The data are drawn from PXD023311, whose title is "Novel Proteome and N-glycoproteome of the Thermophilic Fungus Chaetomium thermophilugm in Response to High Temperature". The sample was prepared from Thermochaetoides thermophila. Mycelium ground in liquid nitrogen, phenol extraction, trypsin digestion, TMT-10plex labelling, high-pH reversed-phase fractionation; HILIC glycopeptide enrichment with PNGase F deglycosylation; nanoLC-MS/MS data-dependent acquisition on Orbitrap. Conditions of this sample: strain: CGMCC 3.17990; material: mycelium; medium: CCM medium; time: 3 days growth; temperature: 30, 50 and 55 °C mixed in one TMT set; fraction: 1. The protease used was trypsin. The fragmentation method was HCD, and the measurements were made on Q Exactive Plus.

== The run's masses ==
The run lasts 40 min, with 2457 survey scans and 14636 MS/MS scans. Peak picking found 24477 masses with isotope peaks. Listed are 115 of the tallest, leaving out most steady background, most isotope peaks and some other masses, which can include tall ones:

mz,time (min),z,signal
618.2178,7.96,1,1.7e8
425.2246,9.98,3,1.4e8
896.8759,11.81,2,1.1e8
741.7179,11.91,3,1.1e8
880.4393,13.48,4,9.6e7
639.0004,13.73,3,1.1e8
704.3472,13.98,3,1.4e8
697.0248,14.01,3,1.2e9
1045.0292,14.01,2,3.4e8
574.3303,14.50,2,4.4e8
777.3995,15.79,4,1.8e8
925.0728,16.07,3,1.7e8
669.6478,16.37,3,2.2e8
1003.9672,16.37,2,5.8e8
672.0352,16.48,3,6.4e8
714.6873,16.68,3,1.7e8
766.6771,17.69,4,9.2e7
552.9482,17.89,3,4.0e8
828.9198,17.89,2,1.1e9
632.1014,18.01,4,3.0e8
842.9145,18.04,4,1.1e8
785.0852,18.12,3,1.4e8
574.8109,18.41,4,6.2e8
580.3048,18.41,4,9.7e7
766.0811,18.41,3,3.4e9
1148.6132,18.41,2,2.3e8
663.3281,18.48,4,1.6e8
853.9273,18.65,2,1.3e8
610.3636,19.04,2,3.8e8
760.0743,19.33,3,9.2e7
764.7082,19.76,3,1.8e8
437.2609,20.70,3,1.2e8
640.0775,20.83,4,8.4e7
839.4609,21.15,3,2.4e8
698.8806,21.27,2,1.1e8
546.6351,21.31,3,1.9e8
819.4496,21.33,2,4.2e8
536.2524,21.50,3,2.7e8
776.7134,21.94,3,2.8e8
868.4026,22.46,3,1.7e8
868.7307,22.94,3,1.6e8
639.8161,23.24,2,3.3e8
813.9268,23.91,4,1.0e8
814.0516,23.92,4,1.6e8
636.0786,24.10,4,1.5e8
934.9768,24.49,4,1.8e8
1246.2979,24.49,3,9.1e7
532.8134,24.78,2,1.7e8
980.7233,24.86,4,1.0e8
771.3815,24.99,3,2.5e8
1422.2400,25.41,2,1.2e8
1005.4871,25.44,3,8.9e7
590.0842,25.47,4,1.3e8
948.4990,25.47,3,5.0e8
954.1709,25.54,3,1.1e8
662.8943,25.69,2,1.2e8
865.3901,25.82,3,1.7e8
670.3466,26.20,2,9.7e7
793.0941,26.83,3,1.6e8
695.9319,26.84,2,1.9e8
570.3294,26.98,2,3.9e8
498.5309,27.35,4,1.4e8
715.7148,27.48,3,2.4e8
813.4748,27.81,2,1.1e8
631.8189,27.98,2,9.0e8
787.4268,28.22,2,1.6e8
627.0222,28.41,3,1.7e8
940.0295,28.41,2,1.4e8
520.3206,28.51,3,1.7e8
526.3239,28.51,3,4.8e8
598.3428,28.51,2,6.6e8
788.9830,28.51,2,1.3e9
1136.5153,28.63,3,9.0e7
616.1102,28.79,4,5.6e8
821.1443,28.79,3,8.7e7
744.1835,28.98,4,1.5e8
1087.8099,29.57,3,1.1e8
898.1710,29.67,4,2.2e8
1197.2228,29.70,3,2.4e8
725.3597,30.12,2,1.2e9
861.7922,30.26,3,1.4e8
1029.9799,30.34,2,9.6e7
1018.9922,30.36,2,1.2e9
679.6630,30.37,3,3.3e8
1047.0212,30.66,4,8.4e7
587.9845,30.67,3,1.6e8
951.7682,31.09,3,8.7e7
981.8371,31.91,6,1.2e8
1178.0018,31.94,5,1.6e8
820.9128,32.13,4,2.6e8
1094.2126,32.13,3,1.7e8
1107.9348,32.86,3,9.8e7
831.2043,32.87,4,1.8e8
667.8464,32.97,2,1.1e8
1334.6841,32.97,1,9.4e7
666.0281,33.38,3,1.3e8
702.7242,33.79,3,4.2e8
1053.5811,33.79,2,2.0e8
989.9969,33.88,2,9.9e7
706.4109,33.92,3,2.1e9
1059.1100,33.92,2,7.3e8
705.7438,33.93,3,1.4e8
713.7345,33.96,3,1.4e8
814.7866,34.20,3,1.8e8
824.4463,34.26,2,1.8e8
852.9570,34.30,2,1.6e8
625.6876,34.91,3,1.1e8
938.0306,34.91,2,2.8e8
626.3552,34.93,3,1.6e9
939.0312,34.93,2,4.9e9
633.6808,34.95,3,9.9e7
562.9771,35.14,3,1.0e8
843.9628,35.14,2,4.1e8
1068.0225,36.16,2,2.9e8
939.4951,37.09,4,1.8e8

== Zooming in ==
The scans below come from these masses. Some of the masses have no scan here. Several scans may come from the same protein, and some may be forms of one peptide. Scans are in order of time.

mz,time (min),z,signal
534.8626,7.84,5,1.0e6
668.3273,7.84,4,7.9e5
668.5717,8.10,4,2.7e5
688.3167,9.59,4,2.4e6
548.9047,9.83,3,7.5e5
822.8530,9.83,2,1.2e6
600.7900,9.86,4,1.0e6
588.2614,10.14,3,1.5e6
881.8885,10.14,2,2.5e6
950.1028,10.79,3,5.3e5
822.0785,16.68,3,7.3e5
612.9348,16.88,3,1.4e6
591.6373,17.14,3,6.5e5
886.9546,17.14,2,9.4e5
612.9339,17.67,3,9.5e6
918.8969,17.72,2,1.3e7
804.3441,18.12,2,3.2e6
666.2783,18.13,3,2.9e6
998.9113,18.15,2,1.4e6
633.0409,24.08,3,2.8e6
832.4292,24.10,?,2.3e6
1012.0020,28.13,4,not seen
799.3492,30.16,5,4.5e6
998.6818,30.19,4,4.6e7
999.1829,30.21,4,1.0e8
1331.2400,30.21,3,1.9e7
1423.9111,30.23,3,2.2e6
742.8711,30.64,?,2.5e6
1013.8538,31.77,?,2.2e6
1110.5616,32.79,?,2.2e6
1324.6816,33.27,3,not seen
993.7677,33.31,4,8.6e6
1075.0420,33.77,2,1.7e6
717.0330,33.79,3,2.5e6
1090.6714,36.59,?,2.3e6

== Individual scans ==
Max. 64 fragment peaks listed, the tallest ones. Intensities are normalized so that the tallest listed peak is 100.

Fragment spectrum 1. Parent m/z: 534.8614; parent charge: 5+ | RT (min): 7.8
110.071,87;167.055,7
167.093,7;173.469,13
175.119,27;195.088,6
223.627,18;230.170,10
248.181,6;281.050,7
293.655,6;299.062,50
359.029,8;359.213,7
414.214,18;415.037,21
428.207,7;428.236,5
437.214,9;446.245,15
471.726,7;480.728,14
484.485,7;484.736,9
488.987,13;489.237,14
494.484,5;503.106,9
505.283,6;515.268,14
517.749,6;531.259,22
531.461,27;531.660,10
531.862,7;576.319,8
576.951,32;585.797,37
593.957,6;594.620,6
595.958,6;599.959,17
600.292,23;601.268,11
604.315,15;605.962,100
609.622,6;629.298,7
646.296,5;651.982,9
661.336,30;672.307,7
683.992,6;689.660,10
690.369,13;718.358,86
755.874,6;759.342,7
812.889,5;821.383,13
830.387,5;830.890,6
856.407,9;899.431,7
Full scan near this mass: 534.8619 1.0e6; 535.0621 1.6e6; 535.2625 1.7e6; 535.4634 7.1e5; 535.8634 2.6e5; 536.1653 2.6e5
Proposed peptide: [TMT6plex]-ESSAGGHSSNNSRPISPSAGDRDR
ID confidence: 0.99
Other contenders: none found
Labelled peaks: {"110.071": "Imm-H", "167.093": "internal-GH-28", "175.119": "y1", "195.088": "internal-GH", "223.627": "y3^2+", "230.170": "whole tag", "359.213": "b1", "428.207": "b7^2+", "428.236": "b2-18", "437.214": "y8^2+", "446.245": "b2", "471.726": "b8^2+", "480.728": "y9^2+", "505.283": "a3", "515.268": "b3-18", "531.259": "precursor-18^5+", "531.461": "precursor-17^5+", "531.660": "precursor-17^5+ isotope", "531.862": "precursor-17^5+ 2nd isotope", "576.319": "a4", "576.951": "y16^3+", "585.797": "y11^2+", "599.959": "b16^3+", "600.292": "b16^3+ isotope", "601.268": "y5-17", "604.315": "b4", "605.962": "y17^3+", "661.336": "b5", "672.307": "y6-17", "689.660": "y20^3+", "718.358": "b6", "755.874": "y14-17^2+", "759.342": "y7-17", "812.889": "y15-17^2+", "899.431": "b16^2+"}

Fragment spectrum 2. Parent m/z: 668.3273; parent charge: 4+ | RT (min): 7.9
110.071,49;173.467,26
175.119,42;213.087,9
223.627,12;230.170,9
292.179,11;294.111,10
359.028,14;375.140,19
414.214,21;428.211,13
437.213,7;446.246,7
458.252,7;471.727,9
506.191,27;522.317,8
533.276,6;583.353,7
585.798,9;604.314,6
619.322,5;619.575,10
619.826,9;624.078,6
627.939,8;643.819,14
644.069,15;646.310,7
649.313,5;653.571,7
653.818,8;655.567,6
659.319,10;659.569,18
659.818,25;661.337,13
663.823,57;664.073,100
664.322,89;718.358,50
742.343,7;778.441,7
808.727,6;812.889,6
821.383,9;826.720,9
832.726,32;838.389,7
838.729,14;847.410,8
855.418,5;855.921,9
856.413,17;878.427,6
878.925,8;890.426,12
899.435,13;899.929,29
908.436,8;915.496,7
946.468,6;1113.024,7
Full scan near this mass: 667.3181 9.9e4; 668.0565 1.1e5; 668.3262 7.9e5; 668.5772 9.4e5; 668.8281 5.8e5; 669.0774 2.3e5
The same neutral mass as scan 1, at another charge and at about the same time. Shared peaks include that scan's b6, b7^2+, b8^2+, b16^2+, y1, y3^2+, y8^2+ and y11^2+.
Proposed peptide: [TMT6plex]-ESSAGGHSSNNSRPISPSAGDRDR
ID confidence: 0.99
Other contenders: none found
Labelled peaks: {"110.071": "Imm-H", "175.119": "y1", "223.627": "y3^2+", "230.170": "whole tag", "428.211": "b7^2+", "437.213": "y8^2+", "446.246": "b2", "471.727": "b8^2+", "533.276": "b3", "585.798": "y11^2+", "604.314": "b4", "661.337": "b5", "663.823": "precursor-18^4+", "664.073": "precursor-17^4+", "664.322": "precursor-17^4+ isotope", "718.358": "b6", "812.889": "y15-17^2+", "832.726": "b23^3+", "847.410": "b15-17^2+", "855.418": "b7", "855.921": "b15^2+", "856.413": "y16-17^2+", "890.426": "b16-18^2+", "899.435": "b16^2+", "899.929": "y17-17^2+", "908.436": "y17^2+", "1113.024": "b21^2+"}

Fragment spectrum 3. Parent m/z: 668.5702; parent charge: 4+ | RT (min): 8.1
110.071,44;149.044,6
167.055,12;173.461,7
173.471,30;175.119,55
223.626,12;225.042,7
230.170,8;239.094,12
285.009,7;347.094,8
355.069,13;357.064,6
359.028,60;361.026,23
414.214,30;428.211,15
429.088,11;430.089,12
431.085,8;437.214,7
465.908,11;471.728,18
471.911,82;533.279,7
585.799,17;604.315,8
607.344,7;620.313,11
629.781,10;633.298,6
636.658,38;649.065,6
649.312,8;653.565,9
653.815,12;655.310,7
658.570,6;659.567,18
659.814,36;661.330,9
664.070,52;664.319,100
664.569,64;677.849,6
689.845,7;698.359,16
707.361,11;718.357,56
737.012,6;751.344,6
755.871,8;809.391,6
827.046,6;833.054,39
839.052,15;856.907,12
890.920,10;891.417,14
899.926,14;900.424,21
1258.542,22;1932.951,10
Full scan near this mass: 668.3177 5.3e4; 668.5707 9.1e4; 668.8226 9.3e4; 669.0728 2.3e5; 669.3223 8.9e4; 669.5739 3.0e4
Against scan 2, the neutral mass is about 0.97 Da heavier. Recurring here: that scan's b5, b6, b7^2+, b8^2+, y1, y3^2+, y8^2+ and y11^2+. Moved by the same mass, divided by the ion's charge: scan 2's b16^2+ to 899.926, b23^3+ to 833.054.
Proposed peptide: [TMT6plex]-ESSAGGHSSNN[Deamidated]SRPISPSAGDRDR
ID confidence: 0.75
Other contenders: [TMT6plex]-ESSAGGHSSN[Deamidated]NSRPISPSAGDRDR (0.10)
Labelled peaks (best match): {"110.071": "Imm-H", "175.119": "y1", "223.626": "y3^2+", "230.170": "whole tag", "428.211": "b7^2+", "437.214": "y8^2+", "471.728": "b8^2+", "471.911": "y13^3+", "533.279": "b3", "585.799": "y11^2+", "604.315": "b4", "629.781": "b11^2+", "661.330": "b5", "664.070": "precursor-18^4+", "664.319": "precursor-17^4+", "664.569": "precursor-17^4+ isotope", "698.359": "y13-18^2+", "707.361": "y13^2+", "718.357": "b6", "751.344": "b13^2+", "755.871": "y14-18^2+", "833.054": "b23^3+", "856.907": "y16-17^2+", "890.920": "b16-18^2+", "891.417": "b16-17^2+", "899.926": "b16^2+", "900.424": "y17-17^2+", "1258.542": "b11"}

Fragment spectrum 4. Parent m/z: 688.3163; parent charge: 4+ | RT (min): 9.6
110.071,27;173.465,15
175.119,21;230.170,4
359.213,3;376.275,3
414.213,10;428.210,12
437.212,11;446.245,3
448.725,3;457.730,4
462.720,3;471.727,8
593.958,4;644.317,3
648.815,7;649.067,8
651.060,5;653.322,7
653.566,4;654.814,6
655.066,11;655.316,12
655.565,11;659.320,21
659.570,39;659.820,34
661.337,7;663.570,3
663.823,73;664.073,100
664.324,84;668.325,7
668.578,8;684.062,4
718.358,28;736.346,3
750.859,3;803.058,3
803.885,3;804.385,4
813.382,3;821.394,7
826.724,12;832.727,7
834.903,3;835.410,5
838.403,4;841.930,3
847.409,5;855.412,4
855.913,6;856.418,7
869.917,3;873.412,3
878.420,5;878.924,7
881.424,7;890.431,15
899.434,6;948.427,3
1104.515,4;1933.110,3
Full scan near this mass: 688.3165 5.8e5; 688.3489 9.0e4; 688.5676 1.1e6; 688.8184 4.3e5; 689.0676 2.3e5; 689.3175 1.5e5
Proposed peptide: [TMT6plex]-ESSAGGHSSNNSRPIS[Phospho]PSAGDRDR
ID confidence: 0.50
Other contenders: [TMT6plex]-ESSAGGHSS[Phospho]NNSRPISPSAGDRDR (0.25); [TMT6plex]-ESSAGGHSSNNS[Phospho]RPISPSAGDRDR (0.05); something unlisted (0.20)
Labelled peaks (best match): {"110.071": "Imm-H", "175.119": "y1", "230.170": "whole tag", "359.213": "b1", "428.210": "b7^2+", "437.212": "y8^2+", "446.245": "b2", "462.720": "b8-18^2+", "471.727": "b8^2+", "661.337": "b5", "663.823": "precursor-98^4+", "664.073": "precursor-98^4+ isotope", "664.324": "precursor-98^4+ 2nd isotope", "684.062": "precursor-17^4+", "718.358": "b6", "750.859": "b13^2+", "847.409": "b15-17^2+", "855.412": "b7", "855.913": "b15^2+", "856.418": "b15^2+ isotope", "873.412": "y8", "890.431": "b16-98^2+", "899.434": "y17-98^2+", "948.427": "y17^2+"}

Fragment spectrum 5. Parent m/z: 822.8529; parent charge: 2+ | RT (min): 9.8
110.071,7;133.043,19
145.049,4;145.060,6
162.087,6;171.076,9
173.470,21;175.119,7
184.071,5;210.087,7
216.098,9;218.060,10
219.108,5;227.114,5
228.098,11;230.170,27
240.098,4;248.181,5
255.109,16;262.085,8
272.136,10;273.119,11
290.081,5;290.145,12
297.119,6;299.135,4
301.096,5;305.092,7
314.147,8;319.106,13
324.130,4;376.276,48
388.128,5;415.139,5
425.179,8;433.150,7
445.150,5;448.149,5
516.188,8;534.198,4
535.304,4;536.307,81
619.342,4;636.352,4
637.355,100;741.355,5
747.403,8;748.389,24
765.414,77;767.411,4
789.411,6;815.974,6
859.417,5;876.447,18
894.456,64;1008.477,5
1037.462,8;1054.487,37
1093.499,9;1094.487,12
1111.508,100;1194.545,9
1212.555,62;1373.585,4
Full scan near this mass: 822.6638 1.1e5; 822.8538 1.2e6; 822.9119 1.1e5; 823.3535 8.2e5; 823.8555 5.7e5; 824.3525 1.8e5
Proposed peptide: AGSGC[Carbamidomethyl]TGC[Carbamidomethyl]EQTC[Carbamidomethyl]K[TMT6plex]
ID confidence: 0.99
Other contenders: none found
Labelled peaks: {"133.043": "Imm-C(cam)", "145.060": "internal-GS", "216.098": "b3", "218.060": "internal-GC[Carbamidomethyl]", "230.170": "whole tag", "255.109": "b4-18", "262.085": "internal-C[Carbamidomethyl]T", "273.119": "b4", "290.081": "internal-C[Carbamidomethyl]E", "301.096": "internal-GC[Carbamidomethyl]T-18", "305.092": "internal-SGC[Carbamidomethyl]", "319.106": "internal-GC[Carbamidomethyl]T", "376.276": "y1", "415.139": "b5-18", "433.150": "b5", "448.149": "internal-TGC[Carbamidomethyl]E", "516.188": "b6-18", "534.198": "b6", "536.307": "y2", "619.342": "y3-18", "637.355": "y3", "747.403": "y4-18", "748.389": "y4-17", "765.414": "y4", "876.447": "y5-18", "894.456": "y5", "1037.462": "y6-17", "1054.487": "y6", "1093.499": "y7-18", "1094.487": "y7-17", "1111.508": "y7", "1194.545": "y8-18", "1212.555": "y8"}

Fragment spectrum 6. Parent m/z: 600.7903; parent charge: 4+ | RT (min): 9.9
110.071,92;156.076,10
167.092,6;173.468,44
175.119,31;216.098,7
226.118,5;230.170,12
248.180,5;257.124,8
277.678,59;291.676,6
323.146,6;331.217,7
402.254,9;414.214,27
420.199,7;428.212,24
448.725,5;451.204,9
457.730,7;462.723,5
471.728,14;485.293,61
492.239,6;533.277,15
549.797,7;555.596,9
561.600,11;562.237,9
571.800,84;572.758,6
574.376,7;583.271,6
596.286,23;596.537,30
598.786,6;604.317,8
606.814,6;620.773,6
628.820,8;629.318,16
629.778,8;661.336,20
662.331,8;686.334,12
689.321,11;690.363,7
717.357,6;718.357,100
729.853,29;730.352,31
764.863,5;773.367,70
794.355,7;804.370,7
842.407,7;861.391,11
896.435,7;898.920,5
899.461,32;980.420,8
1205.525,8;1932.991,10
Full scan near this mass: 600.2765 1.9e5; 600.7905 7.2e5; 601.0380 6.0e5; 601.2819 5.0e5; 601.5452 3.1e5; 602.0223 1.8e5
Against scan 1, the neutral mass is about 270.14 Da lighter. Recurring here: that scan's b4, b5, b6, b7^2+, b8^2+ and y1.
Proposed peptide: [TMT6plex]-ESSAGGHSSNN[Deamidated]SRPISPSAGDR
ID confidence: 0.75
Other contenders: [TMT6plex]-ESSAGGHSSN[Deamidated]NSRPISPSAGDR (0.25)
Labelled peaks (best match): {"110.071": "Imm-H", "175.119": "y1", "216.098": "internal-SAG", "230.170": "whole tag", "323.146": "internal-AGGH", "331.217": "a1", "428.212": "b7^2+", "462.723": "b8-18^2+", "471.728": "b8^2+", "533.277": "b3", "561.600": "y16^3+", "571.800": "y11^2+", "596.286": "precursor-18^4+", "596.537": "precursor-17^4+", "604.317": "b4", "620.773": "b11-18^2+", "629.318": "y12^2+", "629.778": "b11^2+", "661.336": "b5", "686.334": "y13^2+", "689.321": "y7", "690.363": "a6", "718.357": "b6", "729.853": "y14^2+", "730.352": "y14^2+ isotope", "773.367": "y15^2+", "898.920": "y18^2+", "899.461": "y9"}

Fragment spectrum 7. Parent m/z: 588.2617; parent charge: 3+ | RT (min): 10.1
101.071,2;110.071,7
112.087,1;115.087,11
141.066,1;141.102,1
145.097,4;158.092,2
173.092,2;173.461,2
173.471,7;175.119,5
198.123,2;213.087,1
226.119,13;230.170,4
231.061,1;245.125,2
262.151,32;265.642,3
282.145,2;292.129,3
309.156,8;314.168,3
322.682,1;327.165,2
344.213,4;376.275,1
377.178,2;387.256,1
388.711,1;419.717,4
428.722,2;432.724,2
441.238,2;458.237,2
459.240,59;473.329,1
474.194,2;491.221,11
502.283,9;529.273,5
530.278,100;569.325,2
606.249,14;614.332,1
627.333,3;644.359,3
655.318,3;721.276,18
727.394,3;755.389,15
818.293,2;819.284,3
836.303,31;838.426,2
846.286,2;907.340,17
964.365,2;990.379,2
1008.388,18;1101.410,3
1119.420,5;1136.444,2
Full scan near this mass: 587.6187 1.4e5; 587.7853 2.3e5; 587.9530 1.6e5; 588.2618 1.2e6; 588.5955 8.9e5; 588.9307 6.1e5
Proposed peptide: [TMT6plex]-NDAPQTADDDNDSR
ID confidence: 0.99
Other contenders: none found
Labelled peaks: {"101.071": "Imm-Q", "112.087": "Imm-R-17", "145.097": "internal-TA-28", "158.092": "y1-17", "173.092": "internal-TA", "175.119": "y1", "198.123": "internal-PQ-28", "226.119": "internal-PQ", "230.170": "whole tag", "231.061": "internal-DD", "245.125": "y2-17", "262.151": "y2", "309.156": "internal-PQT-18", "327.165": "internal-PQT", "344.213": "b1", "377.178": "y3", "459.240": "b2", "474.194": "y4-17", "491.221": "y4", "502.283": "a3", "530.278": "b3", "606.249": "y5", "627.333": "b4", "721.276": "y6", "727.394": "a5", "755.389": "b5", "818.293": "y7-18", "836.303": "y7", "838.426": "b6-18", "907.340": "y8", "990.379": "y9-18", "1008.388": "y9", "1119.420": "y10-17", "1136.444": "y10"}

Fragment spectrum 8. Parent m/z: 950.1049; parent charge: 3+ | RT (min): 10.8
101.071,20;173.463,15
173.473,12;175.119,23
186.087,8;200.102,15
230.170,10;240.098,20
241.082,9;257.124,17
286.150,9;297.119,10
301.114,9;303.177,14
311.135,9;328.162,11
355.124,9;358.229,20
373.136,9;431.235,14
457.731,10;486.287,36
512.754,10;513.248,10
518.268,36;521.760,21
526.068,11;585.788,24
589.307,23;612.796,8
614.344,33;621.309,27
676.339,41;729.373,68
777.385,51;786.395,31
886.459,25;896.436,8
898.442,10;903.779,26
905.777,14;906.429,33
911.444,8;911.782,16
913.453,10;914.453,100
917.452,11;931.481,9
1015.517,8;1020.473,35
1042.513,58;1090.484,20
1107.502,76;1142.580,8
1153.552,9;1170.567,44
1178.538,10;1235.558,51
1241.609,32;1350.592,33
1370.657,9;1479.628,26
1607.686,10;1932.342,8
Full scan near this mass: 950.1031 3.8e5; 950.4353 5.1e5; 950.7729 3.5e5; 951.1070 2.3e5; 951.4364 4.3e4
Proposed peptide: [TMT6plex]-QQQDGQQQAQEDGASNETSASQQR
ID confidence: 0.99
Other contenders: none found
Labelled peaks: {"101.071": "Imm-Q", "175.119": "y1", "186.087": "internal-GQ", "200.102": "internal-QA", "230.170": "whole tag", "257.124": "internal-QQ", "286.150": "y2-17", "301.114": "internal-QDG", "303.177": "y2", "328.162": "internal-QQA", "355.124": "internal-QED-18", "358.229": "b1", "373.136": "internal-QED", "431.235": "y3", "486.287": "b2", "518.268": "y4", "589.307": "y5", "614.344": "b3", "676.339": "y6", "729.373": "b4", "777.385": "y7", "786.395": "b5", "886.459": "a6", "896.436": "b6-18", "906.429": "y8", "914.453": "b6", "1020.473": "y9", "1042.513": "b7", "1090.484": "y10-17", "1107.502": "y10", "1142.580": "a8", "1153.552": "b8-17", "1170.567": "b8", "1178.538": "y11", "1235.558": "y12", "1241.609": "b9", "1350.592": "y13", "1479.628": "y14", "1607.686": "y15"}

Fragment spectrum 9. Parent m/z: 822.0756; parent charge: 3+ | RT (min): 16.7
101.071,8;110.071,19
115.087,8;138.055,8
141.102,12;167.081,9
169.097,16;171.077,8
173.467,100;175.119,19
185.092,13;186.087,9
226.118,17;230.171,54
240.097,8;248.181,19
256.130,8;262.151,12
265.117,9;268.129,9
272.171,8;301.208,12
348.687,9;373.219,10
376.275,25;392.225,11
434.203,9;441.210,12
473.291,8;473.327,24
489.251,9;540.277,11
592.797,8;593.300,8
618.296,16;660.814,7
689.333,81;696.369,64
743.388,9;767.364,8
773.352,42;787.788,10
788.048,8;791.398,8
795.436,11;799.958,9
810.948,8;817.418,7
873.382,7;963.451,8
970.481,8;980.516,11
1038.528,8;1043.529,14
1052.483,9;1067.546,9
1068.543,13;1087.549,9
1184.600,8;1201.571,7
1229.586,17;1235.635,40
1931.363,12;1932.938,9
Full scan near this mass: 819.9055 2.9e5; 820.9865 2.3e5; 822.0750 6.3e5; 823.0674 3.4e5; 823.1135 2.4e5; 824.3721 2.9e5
Proposed peptide: [TMT6plex]-SGDQ[Deamidated]APPSTSAPASGQVPPETPR
ID confidence: 0.99
Other contenders: none found
Labelled peaks: {"101.071": "Imm-Q", "175.119": "y1", "230.171": "whole tag", "256.130": "internal-SAP", "272.171": "y2", "348.687": "y6^2+", "373.219": "y3", "441.210": "internal-PASGQ", "489.251": "b3", "540.277": "internal-PASGQV", "618.296": "b4", "689.333": "b5", "696.369": "y6", "791.398": "y16^2+", "795.436": "y7", "980.516": "y9", "1067.546": "y10", "1229.586": "b11", "1235.635": "y12"}

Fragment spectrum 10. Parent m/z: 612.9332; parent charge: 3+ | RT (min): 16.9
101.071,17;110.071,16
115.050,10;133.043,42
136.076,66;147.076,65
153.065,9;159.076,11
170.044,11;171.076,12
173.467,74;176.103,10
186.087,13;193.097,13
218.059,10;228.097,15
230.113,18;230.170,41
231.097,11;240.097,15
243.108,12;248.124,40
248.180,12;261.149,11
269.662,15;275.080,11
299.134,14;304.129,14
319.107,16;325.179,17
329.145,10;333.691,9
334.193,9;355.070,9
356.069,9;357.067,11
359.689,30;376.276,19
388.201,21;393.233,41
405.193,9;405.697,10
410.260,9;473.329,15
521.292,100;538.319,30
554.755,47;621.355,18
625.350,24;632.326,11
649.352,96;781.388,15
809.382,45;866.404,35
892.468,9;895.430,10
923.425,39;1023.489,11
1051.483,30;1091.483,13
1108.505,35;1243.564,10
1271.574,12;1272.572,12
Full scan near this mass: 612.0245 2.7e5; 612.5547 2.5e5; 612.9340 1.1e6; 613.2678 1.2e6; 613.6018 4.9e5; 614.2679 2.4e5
Proposed peptide: [TMT6plex]-YQQC[Carbamidomethyl]GGQGYTGC[Carbamidomethyl]TQ
ID confidence: 0.99
Other contenders: none found
Labelled peaks: {"101.071": "Imm-Q", "115.050": "internal-GG", "133.043": "Imm-C(cam)", "136.076": "Imm-Y", "147.076": "y1", "159.076": "internal-TG", "186.087": "internal-GQ", "218.059": "internal-C[Carbamidomethyl]G", "230.113": "y2-18", "230.170": "whole tag", "231.097": "y2-17", "243.108": "internal-GGQ", "248.124": "y2", "275.080": "internal-C[Carbamidomethyl]GG", "319.107": "internal-TGC[Carbamidomethyl]", "393.233": "b1", "521.292": "b2", "621.355": "a3", "632.326": "b3-17", "649.352": "b3", "781.388": "a4", "809.382": "b4", "866.404": "b5", "895.430": "a6", "923.425": "b6", "1023.489": "a7", "1051.483": "b7", "1091.483": "b8-17", "1108.505": "b8", "1271.574": "b9", "1272.572": "b9 isotope"}

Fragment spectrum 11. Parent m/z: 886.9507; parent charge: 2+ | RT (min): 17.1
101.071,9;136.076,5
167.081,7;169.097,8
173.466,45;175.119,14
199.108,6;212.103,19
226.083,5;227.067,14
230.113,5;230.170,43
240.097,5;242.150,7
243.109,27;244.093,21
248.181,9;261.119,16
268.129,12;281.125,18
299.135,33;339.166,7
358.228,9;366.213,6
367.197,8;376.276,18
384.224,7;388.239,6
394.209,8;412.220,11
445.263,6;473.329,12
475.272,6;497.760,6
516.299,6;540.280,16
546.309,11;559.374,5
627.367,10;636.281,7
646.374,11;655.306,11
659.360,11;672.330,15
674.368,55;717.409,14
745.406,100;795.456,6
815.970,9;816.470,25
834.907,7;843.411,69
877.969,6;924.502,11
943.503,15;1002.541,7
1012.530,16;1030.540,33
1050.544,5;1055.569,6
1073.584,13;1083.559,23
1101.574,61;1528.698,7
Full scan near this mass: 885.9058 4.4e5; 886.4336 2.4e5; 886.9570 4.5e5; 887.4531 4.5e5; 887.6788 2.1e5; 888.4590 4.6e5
Proposed peptide: [TMT6plex]-GASTQAPTSAPNSLQN
ID confidence: 0.99
Other contenders: none found
Labelled peaks: {"101.071": "Imm-Q", "230.170": "whole tag", "243.109": "y2-18", "244.093": "y2-17", "261.119": "y2", "281.125": "internal-PNS-18", "299.135": "internal-PNS", "358.228": "b2", "412.220": "internal-PNSL", "445.263": "b3", "540.280": "internal-PNSLQ", "546.309": "b4", "646.374": "a5", "655.306": "y6-17", "672.330": "y6", "674.368": "b5", "717.409": "a6", "745.406": "b6", "943.503": "b8", "1002.541": "a9", "1012.530": "b9-18", "1030.540": "b9", "1073.584": "a10", "1083.559": "b10-18", "1101.574": "b10"}

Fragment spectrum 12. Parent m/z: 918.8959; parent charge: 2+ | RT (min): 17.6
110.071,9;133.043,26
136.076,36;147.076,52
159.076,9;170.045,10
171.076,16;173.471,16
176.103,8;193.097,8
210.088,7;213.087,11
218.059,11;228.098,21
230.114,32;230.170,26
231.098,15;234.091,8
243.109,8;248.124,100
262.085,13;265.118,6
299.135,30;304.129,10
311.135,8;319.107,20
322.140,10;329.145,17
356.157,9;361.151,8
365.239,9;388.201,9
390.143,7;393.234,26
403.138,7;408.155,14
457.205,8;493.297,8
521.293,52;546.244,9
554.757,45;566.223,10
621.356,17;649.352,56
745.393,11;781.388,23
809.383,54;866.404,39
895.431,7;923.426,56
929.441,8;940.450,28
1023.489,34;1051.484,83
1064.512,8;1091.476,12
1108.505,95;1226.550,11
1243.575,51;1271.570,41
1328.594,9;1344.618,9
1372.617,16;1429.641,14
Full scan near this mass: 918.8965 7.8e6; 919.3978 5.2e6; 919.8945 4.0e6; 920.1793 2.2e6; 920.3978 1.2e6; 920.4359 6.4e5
Same neutral mass as scan 10, in a different charge state. Shared peaks include scan 10's b4, b5, b6, b7, b8, b9, y1 and y2.
Proposed peptide: [TMT6plex]-YQQC[Carbamidomethyl]GGQGYTGC[Carbamidomethyl]TQ
ID confidence: 0.99
Other contenders: none found
Labelled peaks: {"133.043": "Imm-C(cam)", "136.076": "Imm-Y", "147.076": "y1", "159.076": "internal-TG", "218.059": "internal-C[Carbamidomethyl]G", "230.114": "y2-18", "230.170": "whole tag", "231.098": "y2-17", "234.091": "internal-C[Carbamidomethyl]T-28", "243.109": "internal-GGQ", "248.124": "y2", "262.085": "internal-C[Carbamidomethyl]T", "265.118": "internal-YT", "304.129": "internal-GYT-18", "319.107": "internal-TGC[Carbamidomethyl]", "322.140": "internal-GYT", "365.239": "a1", "390.143": "y3-18", "393.234": "b1", "403.138": "internal-QC[Carbamidomethyl]GG", "408.155": "y3", "493.297": "a2", "521.293": "b2", "566.223": "y5", "621.356": "a3", "649.352": "b3", "781.388": "a4", "809.383": "b4", "866.404": "b5", "895.431": "a6", "923.426": "b6", "1023.489": "a7", "1051.484": "b7", "1091.476": "b8-17", "1108.505": "b8", "1243.575": "a9", "1271.570": "b9", "1344.618": "a10", "1372.617": "b10", "1429.641": "b11"}

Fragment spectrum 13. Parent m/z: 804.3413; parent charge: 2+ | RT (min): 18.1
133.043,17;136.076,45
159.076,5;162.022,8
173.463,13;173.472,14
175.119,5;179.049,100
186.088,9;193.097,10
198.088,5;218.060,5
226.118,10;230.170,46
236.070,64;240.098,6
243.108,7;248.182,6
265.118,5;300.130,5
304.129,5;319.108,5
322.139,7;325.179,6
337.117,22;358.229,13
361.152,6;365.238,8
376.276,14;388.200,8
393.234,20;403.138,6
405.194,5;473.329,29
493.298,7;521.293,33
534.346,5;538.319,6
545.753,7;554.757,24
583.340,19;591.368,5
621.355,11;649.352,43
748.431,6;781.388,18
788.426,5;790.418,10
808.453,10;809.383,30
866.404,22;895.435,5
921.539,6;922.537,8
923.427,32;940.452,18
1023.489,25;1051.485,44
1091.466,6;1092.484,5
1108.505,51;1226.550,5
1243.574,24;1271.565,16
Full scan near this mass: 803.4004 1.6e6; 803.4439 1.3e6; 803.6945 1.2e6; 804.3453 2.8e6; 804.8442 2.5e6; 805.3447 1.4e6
Compared with scan 12, this peptide measures about 229.11 Da lighter. The peaks in common include that scan's b2, b3, b4, b5, b6, b7, b8 and b9. Moved by the same mass: that scan's y3 to 179.049 (y1 here), y5 to 337.117 (y3 here).
Proposed peptide: [TMT6plex]-YQQC[Carbamidomethyl]GGQGYTGC[Carbamidomethyl]
ID confidence: 0.99
Other contenders: none found
Labelled peaks: {"133.043": "Imm-C(cam)", "136.076": "Imm-Y", "159.076": "internal-TG", "179.049": "y1", "186.088": "internal-GQ", "218.060": "y2-18", "230.170": "whole tag", "236.070": "y2", "243.108": "internal-GGQ", "265.118": "internal-YT", "300.130": "internal-GGQG", "304.129": "internal-GYT-18", "319.108": "y3-18", "322.139": "internal-GYT", "337.117": "y3", "365.238": "a1", "393.234": "b1", "403.138": "internal-QC[Carbamidomethyl]GG", "493.298": "a2", "521.293": "b2", "621.355": "a3", "649.352": "b3", "781.388": "a4", "809.383": "b4", "866.404": "b5", "895.435": "a6", "923.427": "b6", "1023.489": "a7", "1051.485": "b7", "1108.505": "b8", "1243.574": "a9", "1271.565": "b9"}

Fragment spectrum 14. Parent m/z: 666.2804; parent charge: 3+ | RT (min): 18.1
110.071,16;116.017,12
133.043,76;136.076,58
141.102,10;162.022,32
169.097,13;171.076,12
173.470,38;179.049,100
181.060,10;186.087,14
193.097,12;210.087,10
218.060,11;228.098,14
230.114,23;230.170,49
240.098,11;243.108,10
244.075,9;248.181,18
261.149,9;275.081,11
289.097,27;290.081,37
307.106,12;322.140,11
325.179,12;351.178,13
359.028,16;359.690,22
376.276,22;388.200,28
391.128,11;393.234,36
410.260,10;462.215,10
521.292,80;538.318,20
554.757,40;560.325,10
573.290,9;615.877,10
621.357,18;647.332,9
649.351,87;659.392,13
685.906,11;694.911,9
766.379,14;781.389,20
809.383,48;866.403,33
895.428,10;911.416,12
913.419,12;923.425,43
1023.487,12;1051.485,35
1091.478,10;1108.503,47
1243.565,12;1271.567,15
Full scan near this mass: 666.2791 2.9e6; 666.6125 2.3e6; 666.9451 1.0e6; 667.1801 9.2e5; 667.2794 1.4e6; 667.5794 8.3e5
Against scan 10, the neutral mass is about 160.04 Da heavier. Shared peaks include that scan's b2, b3, b4, b5, b6, b7, b8 and b9.
Proposed peptide: [TMT6plex]-YQQC[Carbamidomethyl]GGQGYTGC[Carbamidomethyl]TQC[Carbamidomethyl]
ID confidence: 0.99
Other contenders: none found
Labelled peaks: {"133.043": "Imm-C(cam)", "136.076": "Imm-Y", "179.049": "y1", "186.087": "internal-GQ", "218.060": "internal-C[Carbamidomethyl]G", "230.114": "internal-TQ", "230.170": "whole tag", "243.108": "internal-GGQ", "275.081": "internal-C[Carbamidomethyl]GG", "289.097": "y2-18", "290.081": "y2-17", "307.106": "y2", "322.140": "internal-GYT", "391.128": "y3-17", "393.234": "b1", "521.292": "b2", "621.357": "a3", "649.351": "b3", "781.389": "a4", "809.383": "b4", "866.403": "b5", "895.428": "a6", "923.425": "b6", "1023.487": "a7", "1051.485": "b7", "1091.478": "b8-17", "1108.503": "b8", "1243.565": "a9", "1271.567": "b9"}

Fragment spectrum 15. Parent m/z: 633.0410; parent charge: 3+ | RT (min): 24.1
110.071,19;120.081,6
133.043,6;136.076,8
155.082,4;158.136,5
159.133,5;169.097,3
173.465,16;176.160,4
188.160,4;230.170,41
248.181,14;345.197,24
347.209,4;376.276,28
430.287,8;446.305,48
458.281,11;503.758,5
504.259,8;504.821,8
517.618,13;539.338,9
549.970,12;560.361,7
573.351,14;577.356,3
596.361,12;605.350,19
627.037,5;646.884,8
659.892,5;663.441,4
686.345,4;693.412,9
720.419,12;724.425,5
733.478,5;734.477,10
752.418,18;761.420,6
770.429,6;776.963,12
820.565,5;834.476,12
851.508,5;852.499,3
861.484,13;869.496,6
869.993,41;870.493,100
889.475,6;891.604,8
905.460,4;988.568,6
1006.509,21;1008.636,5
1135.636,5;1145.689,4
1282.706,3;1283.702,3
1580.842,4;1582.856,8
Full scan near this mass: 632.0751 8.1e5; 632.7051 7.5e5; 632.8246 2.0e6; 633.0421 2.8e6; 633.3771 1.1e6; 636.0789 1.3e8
Proposed peptide: [TMT6plex]-DIFFHN[Deamidated]ASK[TMT6plex]K[TMT6plex] with an M+2 precursor
ID confidence: 0.80
Other contenders: [TMT6plex]-DIFFHNASK[TMT6plex]K[TMT6plex] with an M+3 precursor (0.10)
Labelled peaks (best match): {"110.071": "Imm-H", "120.081": "Imm-F", "230.170": "whole tag", "345.197": "b1", "376.276": "y1", "430.287": "a2", "446.305": "y4^2+", "458.281": "b2", "577.356": "a3", "605.350": "b3", "724.425": "a4", "752.418": "b4", "820.565": "y3", "861.484": "a5", "889.475": "b5", "891.604": "y4"}

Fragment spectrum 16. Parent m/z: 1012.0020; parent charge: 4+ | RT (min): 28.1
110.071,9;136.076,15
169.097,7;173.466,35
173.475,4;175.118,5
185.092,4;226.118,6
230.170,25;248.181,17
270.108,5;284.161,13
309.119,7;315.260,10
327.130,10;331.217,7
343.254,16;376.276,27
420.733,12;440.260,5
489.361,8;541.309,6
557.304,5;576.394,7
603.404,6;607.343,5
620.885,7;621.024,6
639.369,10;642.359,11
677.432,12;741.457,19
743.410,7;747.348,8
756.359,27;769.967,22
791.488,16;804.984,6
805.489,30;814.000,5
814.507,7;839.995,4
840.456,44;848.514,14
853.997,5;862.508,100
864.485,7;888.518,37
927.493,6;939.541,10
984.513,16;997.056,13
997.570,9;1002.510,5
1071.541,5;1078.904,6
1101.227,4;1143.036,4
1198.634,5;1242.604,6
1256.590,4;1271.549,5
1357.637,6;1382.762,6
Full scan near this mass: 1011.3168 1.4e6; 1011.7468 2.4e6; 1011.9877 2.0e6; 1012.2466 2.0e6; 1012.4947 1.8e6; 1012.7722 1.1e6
Proposed peptide: [TMT6plex]-TPPNPQPANNN[Deamidated]DHLVQSDDPEHPAN[Deamidated]LIPALC[Carbamidomethyl]AK[TMT6plex]
ID confidence: 0.10
Other contenders: [TMT6plex]-TPPNPQPANN[Deamidated]NDHLVQSDDPEHPAN[Deamidated]LIPALC[Carbamidomethyl]AK[TMT6plex] (0.10); [TMT6plex]-TPPNPQPAN[Deamidated]NNDHLVQSDDPEHPAN[Deamidated]LIPALC[Carbamidomethyl]AK[TMT6plex] (0.10); [TMT6plex]-TPPNPQPAN[Deamidated]NNDHLVQSDDPEHPANLIPALC[Carbamidomethyl]AK[TMT6plex] with an M+1 precursor (0.05); something unlisted (0.65)
Labelled peaks (best match): {"110.071": "Imm-H", "230.170": "whole tag", "331.217": "b1", "376.276": "y1", "607.343": "y3", "639.369": "b4", "642.359": "y10-17^2+", "864.485": "b6", "888.518": "y6", "1143.036": "b19^2+"}

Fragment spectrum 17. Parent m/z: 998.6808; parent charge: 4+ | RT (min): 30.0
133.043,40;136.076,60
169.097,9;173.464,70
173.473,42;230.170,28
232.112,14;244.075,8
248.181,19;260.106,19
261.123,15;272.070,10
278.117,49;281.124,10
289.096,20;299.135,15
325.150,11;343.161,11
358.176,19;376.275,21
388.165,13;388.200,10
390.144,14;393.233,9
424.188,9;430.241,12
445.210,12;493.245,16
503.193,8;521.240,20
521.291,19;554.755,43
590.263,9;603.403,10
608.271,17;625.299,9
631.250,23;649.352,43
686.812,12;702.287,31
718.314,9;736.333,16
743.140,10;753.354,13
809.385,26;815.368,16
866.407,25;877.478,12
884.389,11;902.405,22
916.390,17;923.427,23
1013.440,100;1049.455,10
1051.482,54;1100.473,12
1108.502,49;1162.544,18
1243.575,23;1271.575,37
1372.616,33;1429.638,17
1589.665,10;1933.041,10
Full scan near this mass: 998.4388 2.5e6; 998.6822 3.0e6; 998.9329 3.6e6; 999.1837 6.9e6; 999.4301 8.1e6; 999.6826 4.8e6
Compared with scan 14, this peptide measures about 1994.87 Da heavier. Recurring here: that scan's b2, b3, b4, b5, b6, b7, b8 and b9.
Proposed peptide: [TMT6plex]-YQQC[Carbamidomethyl]GGQGYTGC[Carbamidomethyl]TQC[Carbamidomethyl]VPGSTC[Carbamidomethyl]QAISPPYYSQC[Carbamidomethyl]V
ID confidence: 0.99
Other contenders: none found
Labelled peaks: {"133.043": "Imm-C(cam)", "136.076": "Imm-Y", "230.170": "whole tag", "260.106": "y2-18", "261.123": "internal-PY", "278.117": "y2", "289.096": "internal-QC[Carbamidomethyl]", "343.161": "internal-PGST", "358.176": "internal-PPY", "388.165": "y3-18", "390.144": "internal-C[Carbamidomethyl]TQ", "393.233": "b1", "424.188": "internal-PYY", "445.210": "internal-SPPY", "503.193": "internal-PGSTC[Carbamidomethyl]", "521.240": "internal-PPYY", "521.291": "b2", "608.271": "internal-PPYYS", "631.250": "internal-PGSTC[Carbamidomethyl]Q", "649.352": "b3", "736.333": "internal-PPYYSQ", "809.385": "b4", "866.407": "b5", "916.390": "y7", "923.427": "b6", "1013.440": "y8", "1051.482": "b7", "1100.473": "y9", "1108.502": "b8", "1243.575": "a9", "1271.575": "b9", "1372.616": "b10", "1429.638": "b11", "1589.665": "b12"}

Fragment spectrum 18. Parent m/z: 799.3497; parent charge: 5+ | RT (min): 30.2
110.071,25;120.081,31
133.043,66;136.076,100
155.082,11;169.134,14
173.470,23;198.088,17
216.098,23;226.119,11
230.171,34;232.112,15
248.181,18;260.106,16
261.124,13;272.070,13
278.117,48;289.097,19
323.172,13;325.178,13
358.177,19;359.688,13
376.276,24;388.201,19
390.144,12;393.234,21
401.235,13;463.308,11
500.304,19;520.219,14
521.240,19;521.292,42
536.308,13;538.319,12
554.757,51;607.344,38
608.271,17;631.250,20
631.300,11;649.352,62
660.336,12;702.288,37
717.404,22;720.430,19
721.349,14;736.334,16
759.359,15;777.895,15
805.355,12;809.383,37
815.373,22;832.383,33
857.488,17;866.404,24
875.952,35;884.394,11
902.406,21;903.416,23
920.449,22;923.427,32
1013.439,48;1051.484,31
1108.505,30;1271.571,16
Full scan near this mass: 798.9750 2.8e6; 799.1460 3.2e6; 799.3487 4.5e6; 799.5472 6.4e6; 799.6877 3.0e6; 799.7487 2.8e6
Proposed peptide: [TMT6plex]-YQQC[Carbamidomethyl]GGQGYTGC[Carbamidomethyl]TQC[Carbamidomethyl]VPGSTC[Carbamidomethyl]QAISPPYYSQC[Carbamidomethyl]V with an M+1 precursor
ID confidence: 0.85
Other contenders: something unlisted (0.15)
Labelled peaks: {"133.043": "Imm-C(cam)", "136.076": "Imm-Y", "230.171": "whole tag", "260.106": "y2-18", "278.117": "y2", "358.177": "internal-PPY", "390.144": "internal-C[Carbamidomethyl]TQ", "393.234": "b1", "521.240": "internal-PPYY", "521.292": "b2", "608.271": "internal-PPYYS", "631.250": "internal-PGSTC[Carbamidomethyl]Q", "649.352": "b3", "736.334": "internal-PPYYSQ", "809.383": "b4", "866.404": "b5", "923.427": "b6", "1013.439": "y8", "1051.484": "b7", "1108.505": "b8", "1271.571": "b9"}

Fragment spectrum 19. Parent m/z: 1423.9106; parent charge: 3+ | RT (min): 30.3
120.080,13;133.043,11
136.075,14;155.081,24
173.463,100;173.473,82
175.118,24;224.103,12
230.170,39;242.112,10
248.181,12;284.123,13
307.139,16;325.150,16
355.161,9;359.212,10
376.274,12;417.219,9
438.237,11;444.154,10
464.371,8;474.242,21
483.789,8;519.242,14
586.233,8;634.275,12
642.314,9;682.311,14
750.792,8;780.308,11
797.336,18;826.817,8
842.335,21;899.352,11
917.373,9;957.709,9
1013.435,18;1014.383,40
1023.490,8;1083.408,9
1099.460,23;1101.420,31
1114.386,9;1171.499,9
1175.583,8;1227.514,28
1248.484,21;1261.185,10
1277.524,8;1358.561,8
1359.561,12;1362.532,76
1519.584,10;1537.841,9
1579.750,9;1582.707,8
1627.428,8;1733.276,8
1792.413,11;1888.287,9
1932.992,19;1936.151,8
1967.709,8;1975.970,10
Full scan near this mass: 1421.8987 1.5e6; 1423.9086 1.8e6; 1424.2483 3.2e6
Proposed peptide: [TMT6plex]-EC[Carbamidomethyl]YC[Carbamidomethyl]GNSYPEAAVSVADSEC[Carbamidomethyl]SFSC[Carbamidomethyl]SGDSTQTC[Carbamidomethyl]GAGNR
ID confidence: 0.90
Other contenders: none found
Labelled peaks: {"120.080": "Imm-F", "133.043": "Imm-C(cam)", "136.075": "Imm-Y", "175.118": "y1", "230.170": "whole tag", "359.212": "b1", "417.219": "y4", "474.242": "y5", "519.242": "b2", "634.275": "y6", "682.311": "b3", "842.335": "b4", "899.352": "b5", "1083.408": "b7-17"}

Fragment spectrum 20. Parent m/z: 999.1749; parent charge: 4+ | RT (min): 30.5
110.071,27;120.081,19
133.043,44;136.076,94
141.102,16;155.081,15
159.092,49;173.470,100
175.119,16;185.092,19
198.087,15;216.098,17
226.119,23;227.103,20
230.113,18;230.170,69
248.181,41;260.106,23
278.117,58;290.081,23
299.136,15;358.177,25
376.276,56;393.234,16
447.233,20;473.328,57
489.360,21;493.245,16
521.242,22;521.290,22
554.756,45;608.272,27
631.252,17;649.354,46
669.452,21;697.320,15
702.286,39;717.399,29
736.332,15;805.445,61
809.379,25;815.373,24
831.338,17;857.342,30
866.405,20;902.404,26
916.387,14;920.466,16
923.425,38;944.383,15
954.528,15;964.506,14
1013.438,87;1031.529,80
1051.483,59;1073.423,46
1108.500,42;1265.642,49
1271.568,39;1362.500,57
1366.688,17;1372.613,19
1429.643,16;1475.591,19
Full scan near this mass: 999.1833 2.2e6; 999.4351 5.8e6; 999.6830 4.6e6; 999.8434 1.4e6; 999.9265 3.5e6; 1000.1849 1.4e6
Proposed peptide: [TMT6plex]-YQQC[Carbamidomethyl]GGQGYTGC[Carbamidomethyl]TQC[Carbamidomethyl]VPGSTC[Carbamidomethyl]Q[Deamidated]AISPPYYSQC[Carbamidomethyl]V with an M+1 precursor
ID confidence: 0.40
Other contenders: [TMT6plex]-YQQC[Carbamidomethyl]GGQGYTGC[Carbamidomethyl]TQ[Deamidated]C[Carbamidomethyl]VPGSTC[Carbamidomethyl]QAISPPYYSQC[Carbamidomethyl]V with an M+1 precursor (0.40); [TMT6plex]-YQQC[Carbamidomethyl]GGQGYTGC[Carbamidomethyl]TQ[Deamidated]C[Carbamidomethyl]VPGSTC[Carbamidomethyl]Q[Deamidated]AISPPYYSQC[Carbamidomethyl]V (0.05)
Labelled peaks (best match): {"133.043": "Imm-C(cam)", "136.076": "Imm-Y", "230.170": "whole tag", "260.106": "y2-18", "278.117": "y2", "358.177": "internal-PPY", "393.234": "b1", "521.242": "internal-PPYY", "521.290": "b2", "608.272": "internal-PPYYS", "649.354": "b3", "736.332": "internal-PPYYSQ", "809.379": "b4", "866.405": "b5", "916.387": "y7", "923.425": "b6", "1013.438": "y8", "1051.483": "b7", "1108.500": "b8", "1271.568": "b9", "1372.613": "b10", "1429.643": "b11"}

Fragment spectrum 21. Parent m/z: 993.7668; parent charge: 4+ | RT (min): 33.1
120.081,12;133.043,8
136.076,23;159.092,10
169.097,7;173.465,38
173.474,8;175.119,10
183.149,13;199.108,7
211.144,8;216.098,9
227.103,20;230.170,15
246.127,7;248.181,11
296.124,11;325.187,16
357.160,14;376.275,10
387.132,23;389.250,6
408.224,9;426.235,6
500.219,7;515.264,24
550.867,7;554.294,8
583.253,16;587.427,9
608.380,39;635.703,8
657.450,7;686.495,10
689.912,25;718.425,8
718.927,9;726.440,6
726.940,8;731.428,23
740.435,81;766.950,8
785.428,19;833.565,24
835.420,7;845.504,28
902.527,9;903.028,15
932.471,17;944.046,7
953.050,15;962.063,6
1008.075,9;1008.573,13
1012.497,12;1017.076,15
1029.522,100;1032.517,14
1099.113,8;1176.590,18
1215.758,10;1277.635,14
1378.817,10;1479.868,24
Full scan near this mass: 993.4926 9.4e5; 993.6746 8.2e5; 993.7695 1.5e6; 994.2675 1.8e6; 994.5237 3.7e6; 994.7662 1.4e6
Proposed peptide: [TMT6plex]-K[TMT6plex]VFPGIDYTPLNTQYPEC[Carbamidomethyl]LTFPPSQNN[Deamidated]ITR with an M+2 precursor
ID confidence: 0.45
Other contenders: [TMT6plex]-K[TMT6plex]VFPGIDYTPLNTQYPEC[Carbamidomethyl]LTFPPSQN[Deamidated]NITR with an M+2 precursor (0.20); [TMT6plex]-K[TMT6plex]VFPGIDYTPLNTQYPEC[Carbamidomethyl]LTFPPSQNNITR with an M+3 precursor (0.15); [TMT6plex]-K[TMT6plex]VFPGIDYTPLNTQYPEC[Carbamidomethyl]LTFPPSQ[Deamidated]NNITR with an M+2 precursor (0.05); something unlisted (0.15)
Labelled peaks (best match): {"120.081": "Imm-F", "133.043": "Imm-C(cam)", "136.076": "Imm-Y", "175.119": "y1", "183.149": "internal-PL-28", "199.108": "internal-TP", "211.144": "internal-PL", "216.098": "internal-NT", "227.103": "internal-PE", "230.170": "whole tag", "325.187": "internal-PLN", "387.132": "internal-PEC[Carbamidomethyl]", "389.250": "y3", "426.235": "internal-TPLN", "500.219": "internal-PEC[Carbamidomethyl]L", "550.867": "b6^2+", "554.294": "internal-PLNTQ", "587.427": "b1", "608.380": "b7^2+", "686.495": "b2", "689.912": "b8^2+", "731.428": "b9-18^2+", "740.435": "b9^2+", "833.565": "b3", "845.504": "b11^2+", "902.527": "b12^2+", "903.028": "b12^2+ isotope", "944.046": "b13-18^2+", "953.050": "b13^2+", "1008.075": "b14-18^2+", "1008.573": "b14-17^2+", "1017.076": "b14^2+", "1215.758": "b7", "1378.817": "b8", "1479.868": "b9"}

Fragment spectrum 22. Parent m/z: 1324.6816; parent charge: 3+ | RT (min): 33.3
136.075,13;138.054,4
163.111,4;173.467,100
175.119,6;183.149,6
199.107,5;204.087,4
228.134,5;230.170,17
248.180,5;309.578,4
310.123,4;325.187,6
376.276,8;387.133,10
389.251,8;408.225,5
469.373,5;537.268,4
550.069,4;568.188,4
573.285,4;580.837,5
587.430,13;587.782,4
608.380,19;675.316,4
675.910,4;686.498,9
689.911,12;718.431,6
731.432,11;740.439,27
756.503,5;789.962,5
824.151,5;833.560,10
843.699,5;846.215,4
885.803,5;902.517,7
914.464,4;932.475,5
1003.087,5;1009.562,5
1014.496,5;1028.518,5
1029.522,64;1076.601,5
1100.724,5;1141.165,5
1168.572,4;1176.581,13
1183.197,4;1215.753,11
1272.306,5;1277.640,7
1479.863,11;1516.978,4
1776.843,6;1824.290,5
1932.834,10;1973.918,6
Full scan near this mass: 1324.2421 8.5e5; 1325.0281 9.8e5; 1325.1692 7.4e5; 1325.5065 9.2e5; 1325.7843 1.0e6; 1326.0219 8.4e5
Proposed peptide: [TMT6plex]-K[TMT6plex]VFPGIDYTPLNTQYPEC[Carbamidomethyl]LTFPPSQNN[Deamidated]ITR with an M+2 precursor
ID confidence: 0.40
Other contenders: [TMT6plex]-K[TMT6plex]VFPGIDYTPLNTQYPEC[Carbamidomethyl]LTFPPSQNNITR with an M+3 precursor (0.15); [TMT6plex]-K[TMT6plex]VFPGIDYTPLNTQYPEC[Carbamidomethyl]LTFPPSQN[Deamidated]NITR with an M+2 precursor (0.10); [TMT6plex]-K[TMT6plex]VFPGIDYTPLNTQ[Deamidated]YPEC[Carbamidomethyl]LTFPPSQNNITR with an M+2 precursor (0.10); something unlisted (0.25)
Labelled peaks (best match): {"136.075": "Imm-Y", "175.119": "y1", "230.170": "whole tag", "325.187": "internal-PLN", "387.133": "internal-PEC[Carbamidomethyl]", "389.251": "y3", "587.430": "b1", "608.380": "b7^2+", "686.498": "b2", "689.911": "b8^2+", "731.432": "b9-18^2+", "740.439": "b9^2+", "833.560": "b3", "902.517": "b12^2+", "1100.724": "b6", "1215.753": "b7", "1479.863": "b9"}

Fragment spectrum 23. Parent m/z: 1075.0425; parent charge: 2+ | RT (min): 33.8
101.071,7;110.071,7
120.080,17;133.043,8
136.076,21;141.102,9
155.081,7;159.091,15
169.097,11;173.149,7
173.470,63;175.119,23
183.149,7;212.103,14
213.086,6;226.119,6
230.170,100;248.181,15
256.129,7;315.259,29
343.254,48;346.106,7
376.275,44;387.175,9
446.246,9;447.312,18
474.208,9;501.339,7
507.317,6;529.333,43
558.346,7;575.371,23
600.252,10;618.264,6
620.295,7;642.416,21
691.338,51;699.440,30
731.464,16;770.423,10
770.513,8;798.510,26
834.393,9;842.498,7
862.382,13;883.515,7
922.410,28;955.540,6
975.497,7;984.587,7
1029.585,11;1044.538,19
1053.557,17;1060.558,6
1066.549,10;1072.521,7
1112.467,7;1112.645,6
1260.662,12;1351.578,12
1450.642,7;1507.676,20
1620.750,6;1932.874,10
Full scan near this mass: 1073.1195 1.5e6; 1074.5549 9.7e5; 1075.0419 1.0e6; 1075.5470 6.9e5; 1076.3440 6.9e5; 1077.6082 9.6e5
Proposed peptide: [TMT6plex]-IWLGVWQDNN[Deamidated]ATTNER with an M+2 precursor
ID confidence: 0.85
Other contenders: something unlisted (0.15)
Labelled peaks: {"101.071": "Imm-Q", "159.091": "Imm-W", "175.119": "y1", "230.170": "whole tag", "315.259": "a1", "343.254": "b1", "501.339": "a2", "529.333": "b2", "620.295": "y5", "642.416": "b3", "691.338": "y6", "699.440": "b4", "770.513": "a5", "798.510": "b5", "984.587": "b6", "1112.645": "b7"}

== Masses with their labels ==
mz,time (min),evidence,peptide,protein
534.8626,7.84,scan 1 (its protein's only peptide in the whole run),[TMT6plex]-ESSAGGHSSNNSRPISPSAGDRDR,Putative GTP binding protein (G0RZ49) (rests on one peptide)
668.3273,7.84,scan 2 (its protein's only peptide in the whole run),[TMT6plex]-ESSAGGHSSNNSRPISPSAGDRDR,Putative GTP binding protein (G0RZ49) (rests on one peptide)
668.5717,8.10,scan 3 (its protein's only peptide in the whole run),[TMT6plex]-ESSAGGHSSNN[Deamidated]SRPISPSAGDRDR (site uncertain),Putative GTP binding protein (G0RZ49) (rests on one peptide)
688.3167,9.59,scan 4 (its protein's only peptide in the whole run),[TMT6plex]-ESSAGGHSSNNSRPIS[Phospho]PSAGDRDR (only a guess),"Putative GTP binding protein (G0RZ49), if the peptide is right (rests on one peptide)"
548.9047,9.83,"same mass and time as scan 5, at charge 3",AGSGC[Carbamidomethyl]TGC[Carbamidomethyl]EQTC[Carbamidomethyl]K[TMT6plex],lytic cellulose monooxygenase (C4-dehydrogenating) (G0S408)
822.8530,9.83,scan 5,AGSGC[Carbamidomethyl]TGC[Carbamidomethyl]EQTC[Carbamidomethyl]K[TMT6plex],lytic cellulose monooxygenase (C4-dehydrogenating) (G0S408)
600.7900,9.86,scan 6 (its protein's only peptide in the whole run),[TMT6plex]-ESSAGGHSSNN[Deamidated]SRPISPSAGDR (site uncertain),Putative GTP binding protein (G0RZ49) (rests on one peptide)
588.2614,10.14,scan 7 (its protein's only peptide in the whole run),[TMT6plex]-NDAPQTADDDNDSR,E3 ubiquitin ligase complex SCF subunit (G0S6W5) (rests on one peptide)
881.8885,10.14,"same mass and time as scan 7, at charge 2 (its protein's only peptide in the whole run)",[TMT6plex]-NDAPQTADDDNDSR,E3 ubiquitin ligase complex SCF subunit (G0S6W5) (rests on one peptide)
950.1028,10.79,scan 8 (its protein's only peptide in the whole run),[TMT6plex]-QQQDGQQQAQEDGASNETSASQQR,mRNA stability protein (G0S9K5) (rests on one peptide)
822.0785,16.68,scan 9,[TMT6plex]-SGDQ[Deamidated]APPSTSAPASGQVPPETPR,AMP deaminase (G0RZJ7)
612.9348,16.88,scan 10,[TMT6plex]-YQQC[Carbamidomethyl]GGQGYTGC[Carbamidomethyl]TQ,lytic cellulose monooxygenase (C4-dehydrogenating) (G0S408)
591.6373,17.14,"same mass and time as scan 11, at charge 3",[TMT6plex]-GASTQAPTSAPNSLQN,AMP deaminase (G0RZJ7)
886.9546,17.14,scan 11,[TMT6plex]-GASTQAPTSAPNSLQN,AMP deaminase (G0RZJ7)
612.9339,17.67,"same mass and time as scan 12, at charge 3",[TMT6plex]-YQQC[Carbamidomethyl]GGQGYTGC[Carbamidomethyl]TQ,lytic cellulose monooxygenase (C4-dehydrogenating) (G0S408)
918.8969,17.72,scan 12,[TMT6plex]-YQQC[Carbamidomethyl]GGQGYTGC[Carbamidomethyl]TQ,lytic cellulose monooxygenase (C4-dehydrogenating) (G0S408)
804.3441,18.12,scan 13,[TMT6plex]-YQQC[Carbamidomethyl]GGQGYTGC[Carbamidomethyl],lytic cellulose monooxygenase (C4-dehydrogenating) (G0S408)
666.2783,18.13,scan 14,[TMT6plex]-YQQC[Carbamidomethyl]GGQGYTGC[Carbamidomethyl]TQC[Carbamidomethyl],lytic cellulose monooxygenase (C4-dehydrogenating) (G0S408)
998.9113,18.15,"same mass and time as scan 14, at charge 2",[TMT6plex]-YQQC[Carbamidomethyl]GGQGYTGC[Carbamidomethyl]TQC[Carbamidomethyl],lytic cellulose monooxygenase (C4-dehydrogenating) (G0S408)
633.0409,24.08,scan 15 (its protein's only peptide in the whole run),[TMT6plex]-DIFFHN[Deamidated]ASK[TMT6plex]K[TMT6plex] with an M+2 precursor (uncertain),Carboxylic ester hydrolase (G0S3E7) (rests on one peptide)
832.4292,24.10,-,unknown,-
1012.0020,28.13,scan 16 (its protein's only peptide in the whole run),[TMT6plex]-TPPNPQPANNN[Deamidated]DHLVQSDDPEHPAN[Deamidated]LIPALC[Carbamidomethyl]AK[TMT6plex] (only a guess),"MDE1, if the peptide is right (rests on one peptide)"
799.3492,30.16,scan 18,[TMT6plex]-YQQC[Carbamidomethyl]GGQGYTGC[Carbamidomethyl]TQC[Carbamidomethyl]VPGSTC[Carbamidomethyl]QAISPPYYSQC[Carbamidomethyl]V with an M+1 precursor,lytic cellulose monooxygenase (C4-dehydrogenating) (G0S408)
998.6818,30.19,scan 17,[TMT6plex]-YQQC[Carbamidomethyl]GGQGYTGC[Carbamidomethyl]TQC[Carbamidomethyl]VPGSTC[Carbamidomethyl]QAISPPYYSQC[Carbamidomethyl]V,lytic cellulose monooxygenase (C4-dehydrogenating) (G0S408)
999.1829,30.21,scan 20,[TMT6plex]-YQQC[Carbamidomethyl]GGQGYTGC[Carbamidomethyl]TQC[Carbamidomethyl]VPGSTC[Carbamidomethyl]Q[Deamidated]AISPPYYSQC[Carbamidomethyl]V with an M+1 precursor (uncertain),lytic cellulose monooxygenase (C4-dehydrogenating) (G0S408)
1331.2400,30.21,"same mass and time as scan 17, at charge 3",[TMT6plex]-YQQC[Carbamidomethyl]GGQGYTGC[Carbamidomethyl]TQC[Carbamidomethyl]VPGSTC[Carbamidomethyl]QAISPPYYSQC[Carbamidomethyl]V,lytic cellulose monooxygenase (C4-dehydrogenating) (G0S408)
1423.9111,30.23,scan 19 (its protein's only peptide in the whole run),[TMT6plex]-EC[Carbamidomethyl]YC[Carbamidomethyl]GNSYPEAAVSVADSEC[Carbamidomethyl]SFSC[Carbamidomethyl]SGDSTQTC[Carbamidomethyl]GAGNR,WSC domain-containing protein (G0S074) (rests on one peptide)
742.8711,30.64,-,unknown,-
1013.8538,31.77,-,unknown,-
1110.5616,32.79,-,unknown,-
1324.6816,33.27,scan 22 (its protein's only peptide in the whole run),[TMT6plex]-K[TMT6plex]VFPGIDYTPLNTQYPEC[Carbamidomethyl]LTFPPSQNN[Deamidated]ITR with an M+2 precursor (only a guess),"glucan endo-1,3-beta-D-glucosidase (G0RZS2), if the peptide is right (rests on one peptide)"
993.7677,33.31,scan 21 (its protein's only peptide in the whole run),[TMT6plex]-K[TMT6plex]VFPGIDYTPLNTQYPEC[Carbamidomethyl]LTFPPSQNN[Deamidated]ITR with an M+2 precursor (uncertain),"glucan endo-1,3-beta-D-glucosidase (G0RZS2) (rests on one peptide)"
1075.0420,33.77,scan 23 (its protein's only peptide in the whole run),[TMT6plex]-IWLGVWQDNN[Deamidated]ATTNER with an M+2 precursor,"glucan endo-1,3-beta-D-glucosidase (G0RZS2) (rests on one peptide)"
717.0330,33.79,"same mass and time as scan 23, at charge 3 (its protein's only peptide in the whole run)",[TMT6plex]-IWLGVWQDNN[Deamidated]ATTNER with an M+2 precursor,"glucan endo-1,3-beta-D-glucosidase (G0RZS2) (rests on one peptide)"
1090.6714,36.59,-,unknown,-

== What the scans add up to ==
- Scans 1, 2, 3 and 6: 2 peptides of Putative GTP binding protein (CTHT_0001700, G0RZ49, Chaetomium thermophilum). These scans cover residues 306-329 of its 343 residues. Scan 4 may belong here too.
- Scans 5, 10, 12, 13, 14, 17, 18 and 20: 5 peptides of lytic cellulose monooxygenase (C4-dehydrogenating) (CTHT_0022130, G0S408, Chaetomium thermophilum). These scans cover residues 248-260 and 290-322 of its 322 residues.
- Scans 9 and 11: 2 peptides of AMP deaminase (CTHT_0003200, G0RZJ7, Chaetomium thermophilum). These scans cover residues 345-360 and 371-393 of its 1142 residues.
- Scans 21 and 23: 2 peptides of glucan endo-1,3-beta-D-glucosidase (CTHT_0003990, G0RZS2, Chaetomium thermophilum). These scans cover residues 415-444 and 484-499 of its 716 residues. Scan 22 may belong here too.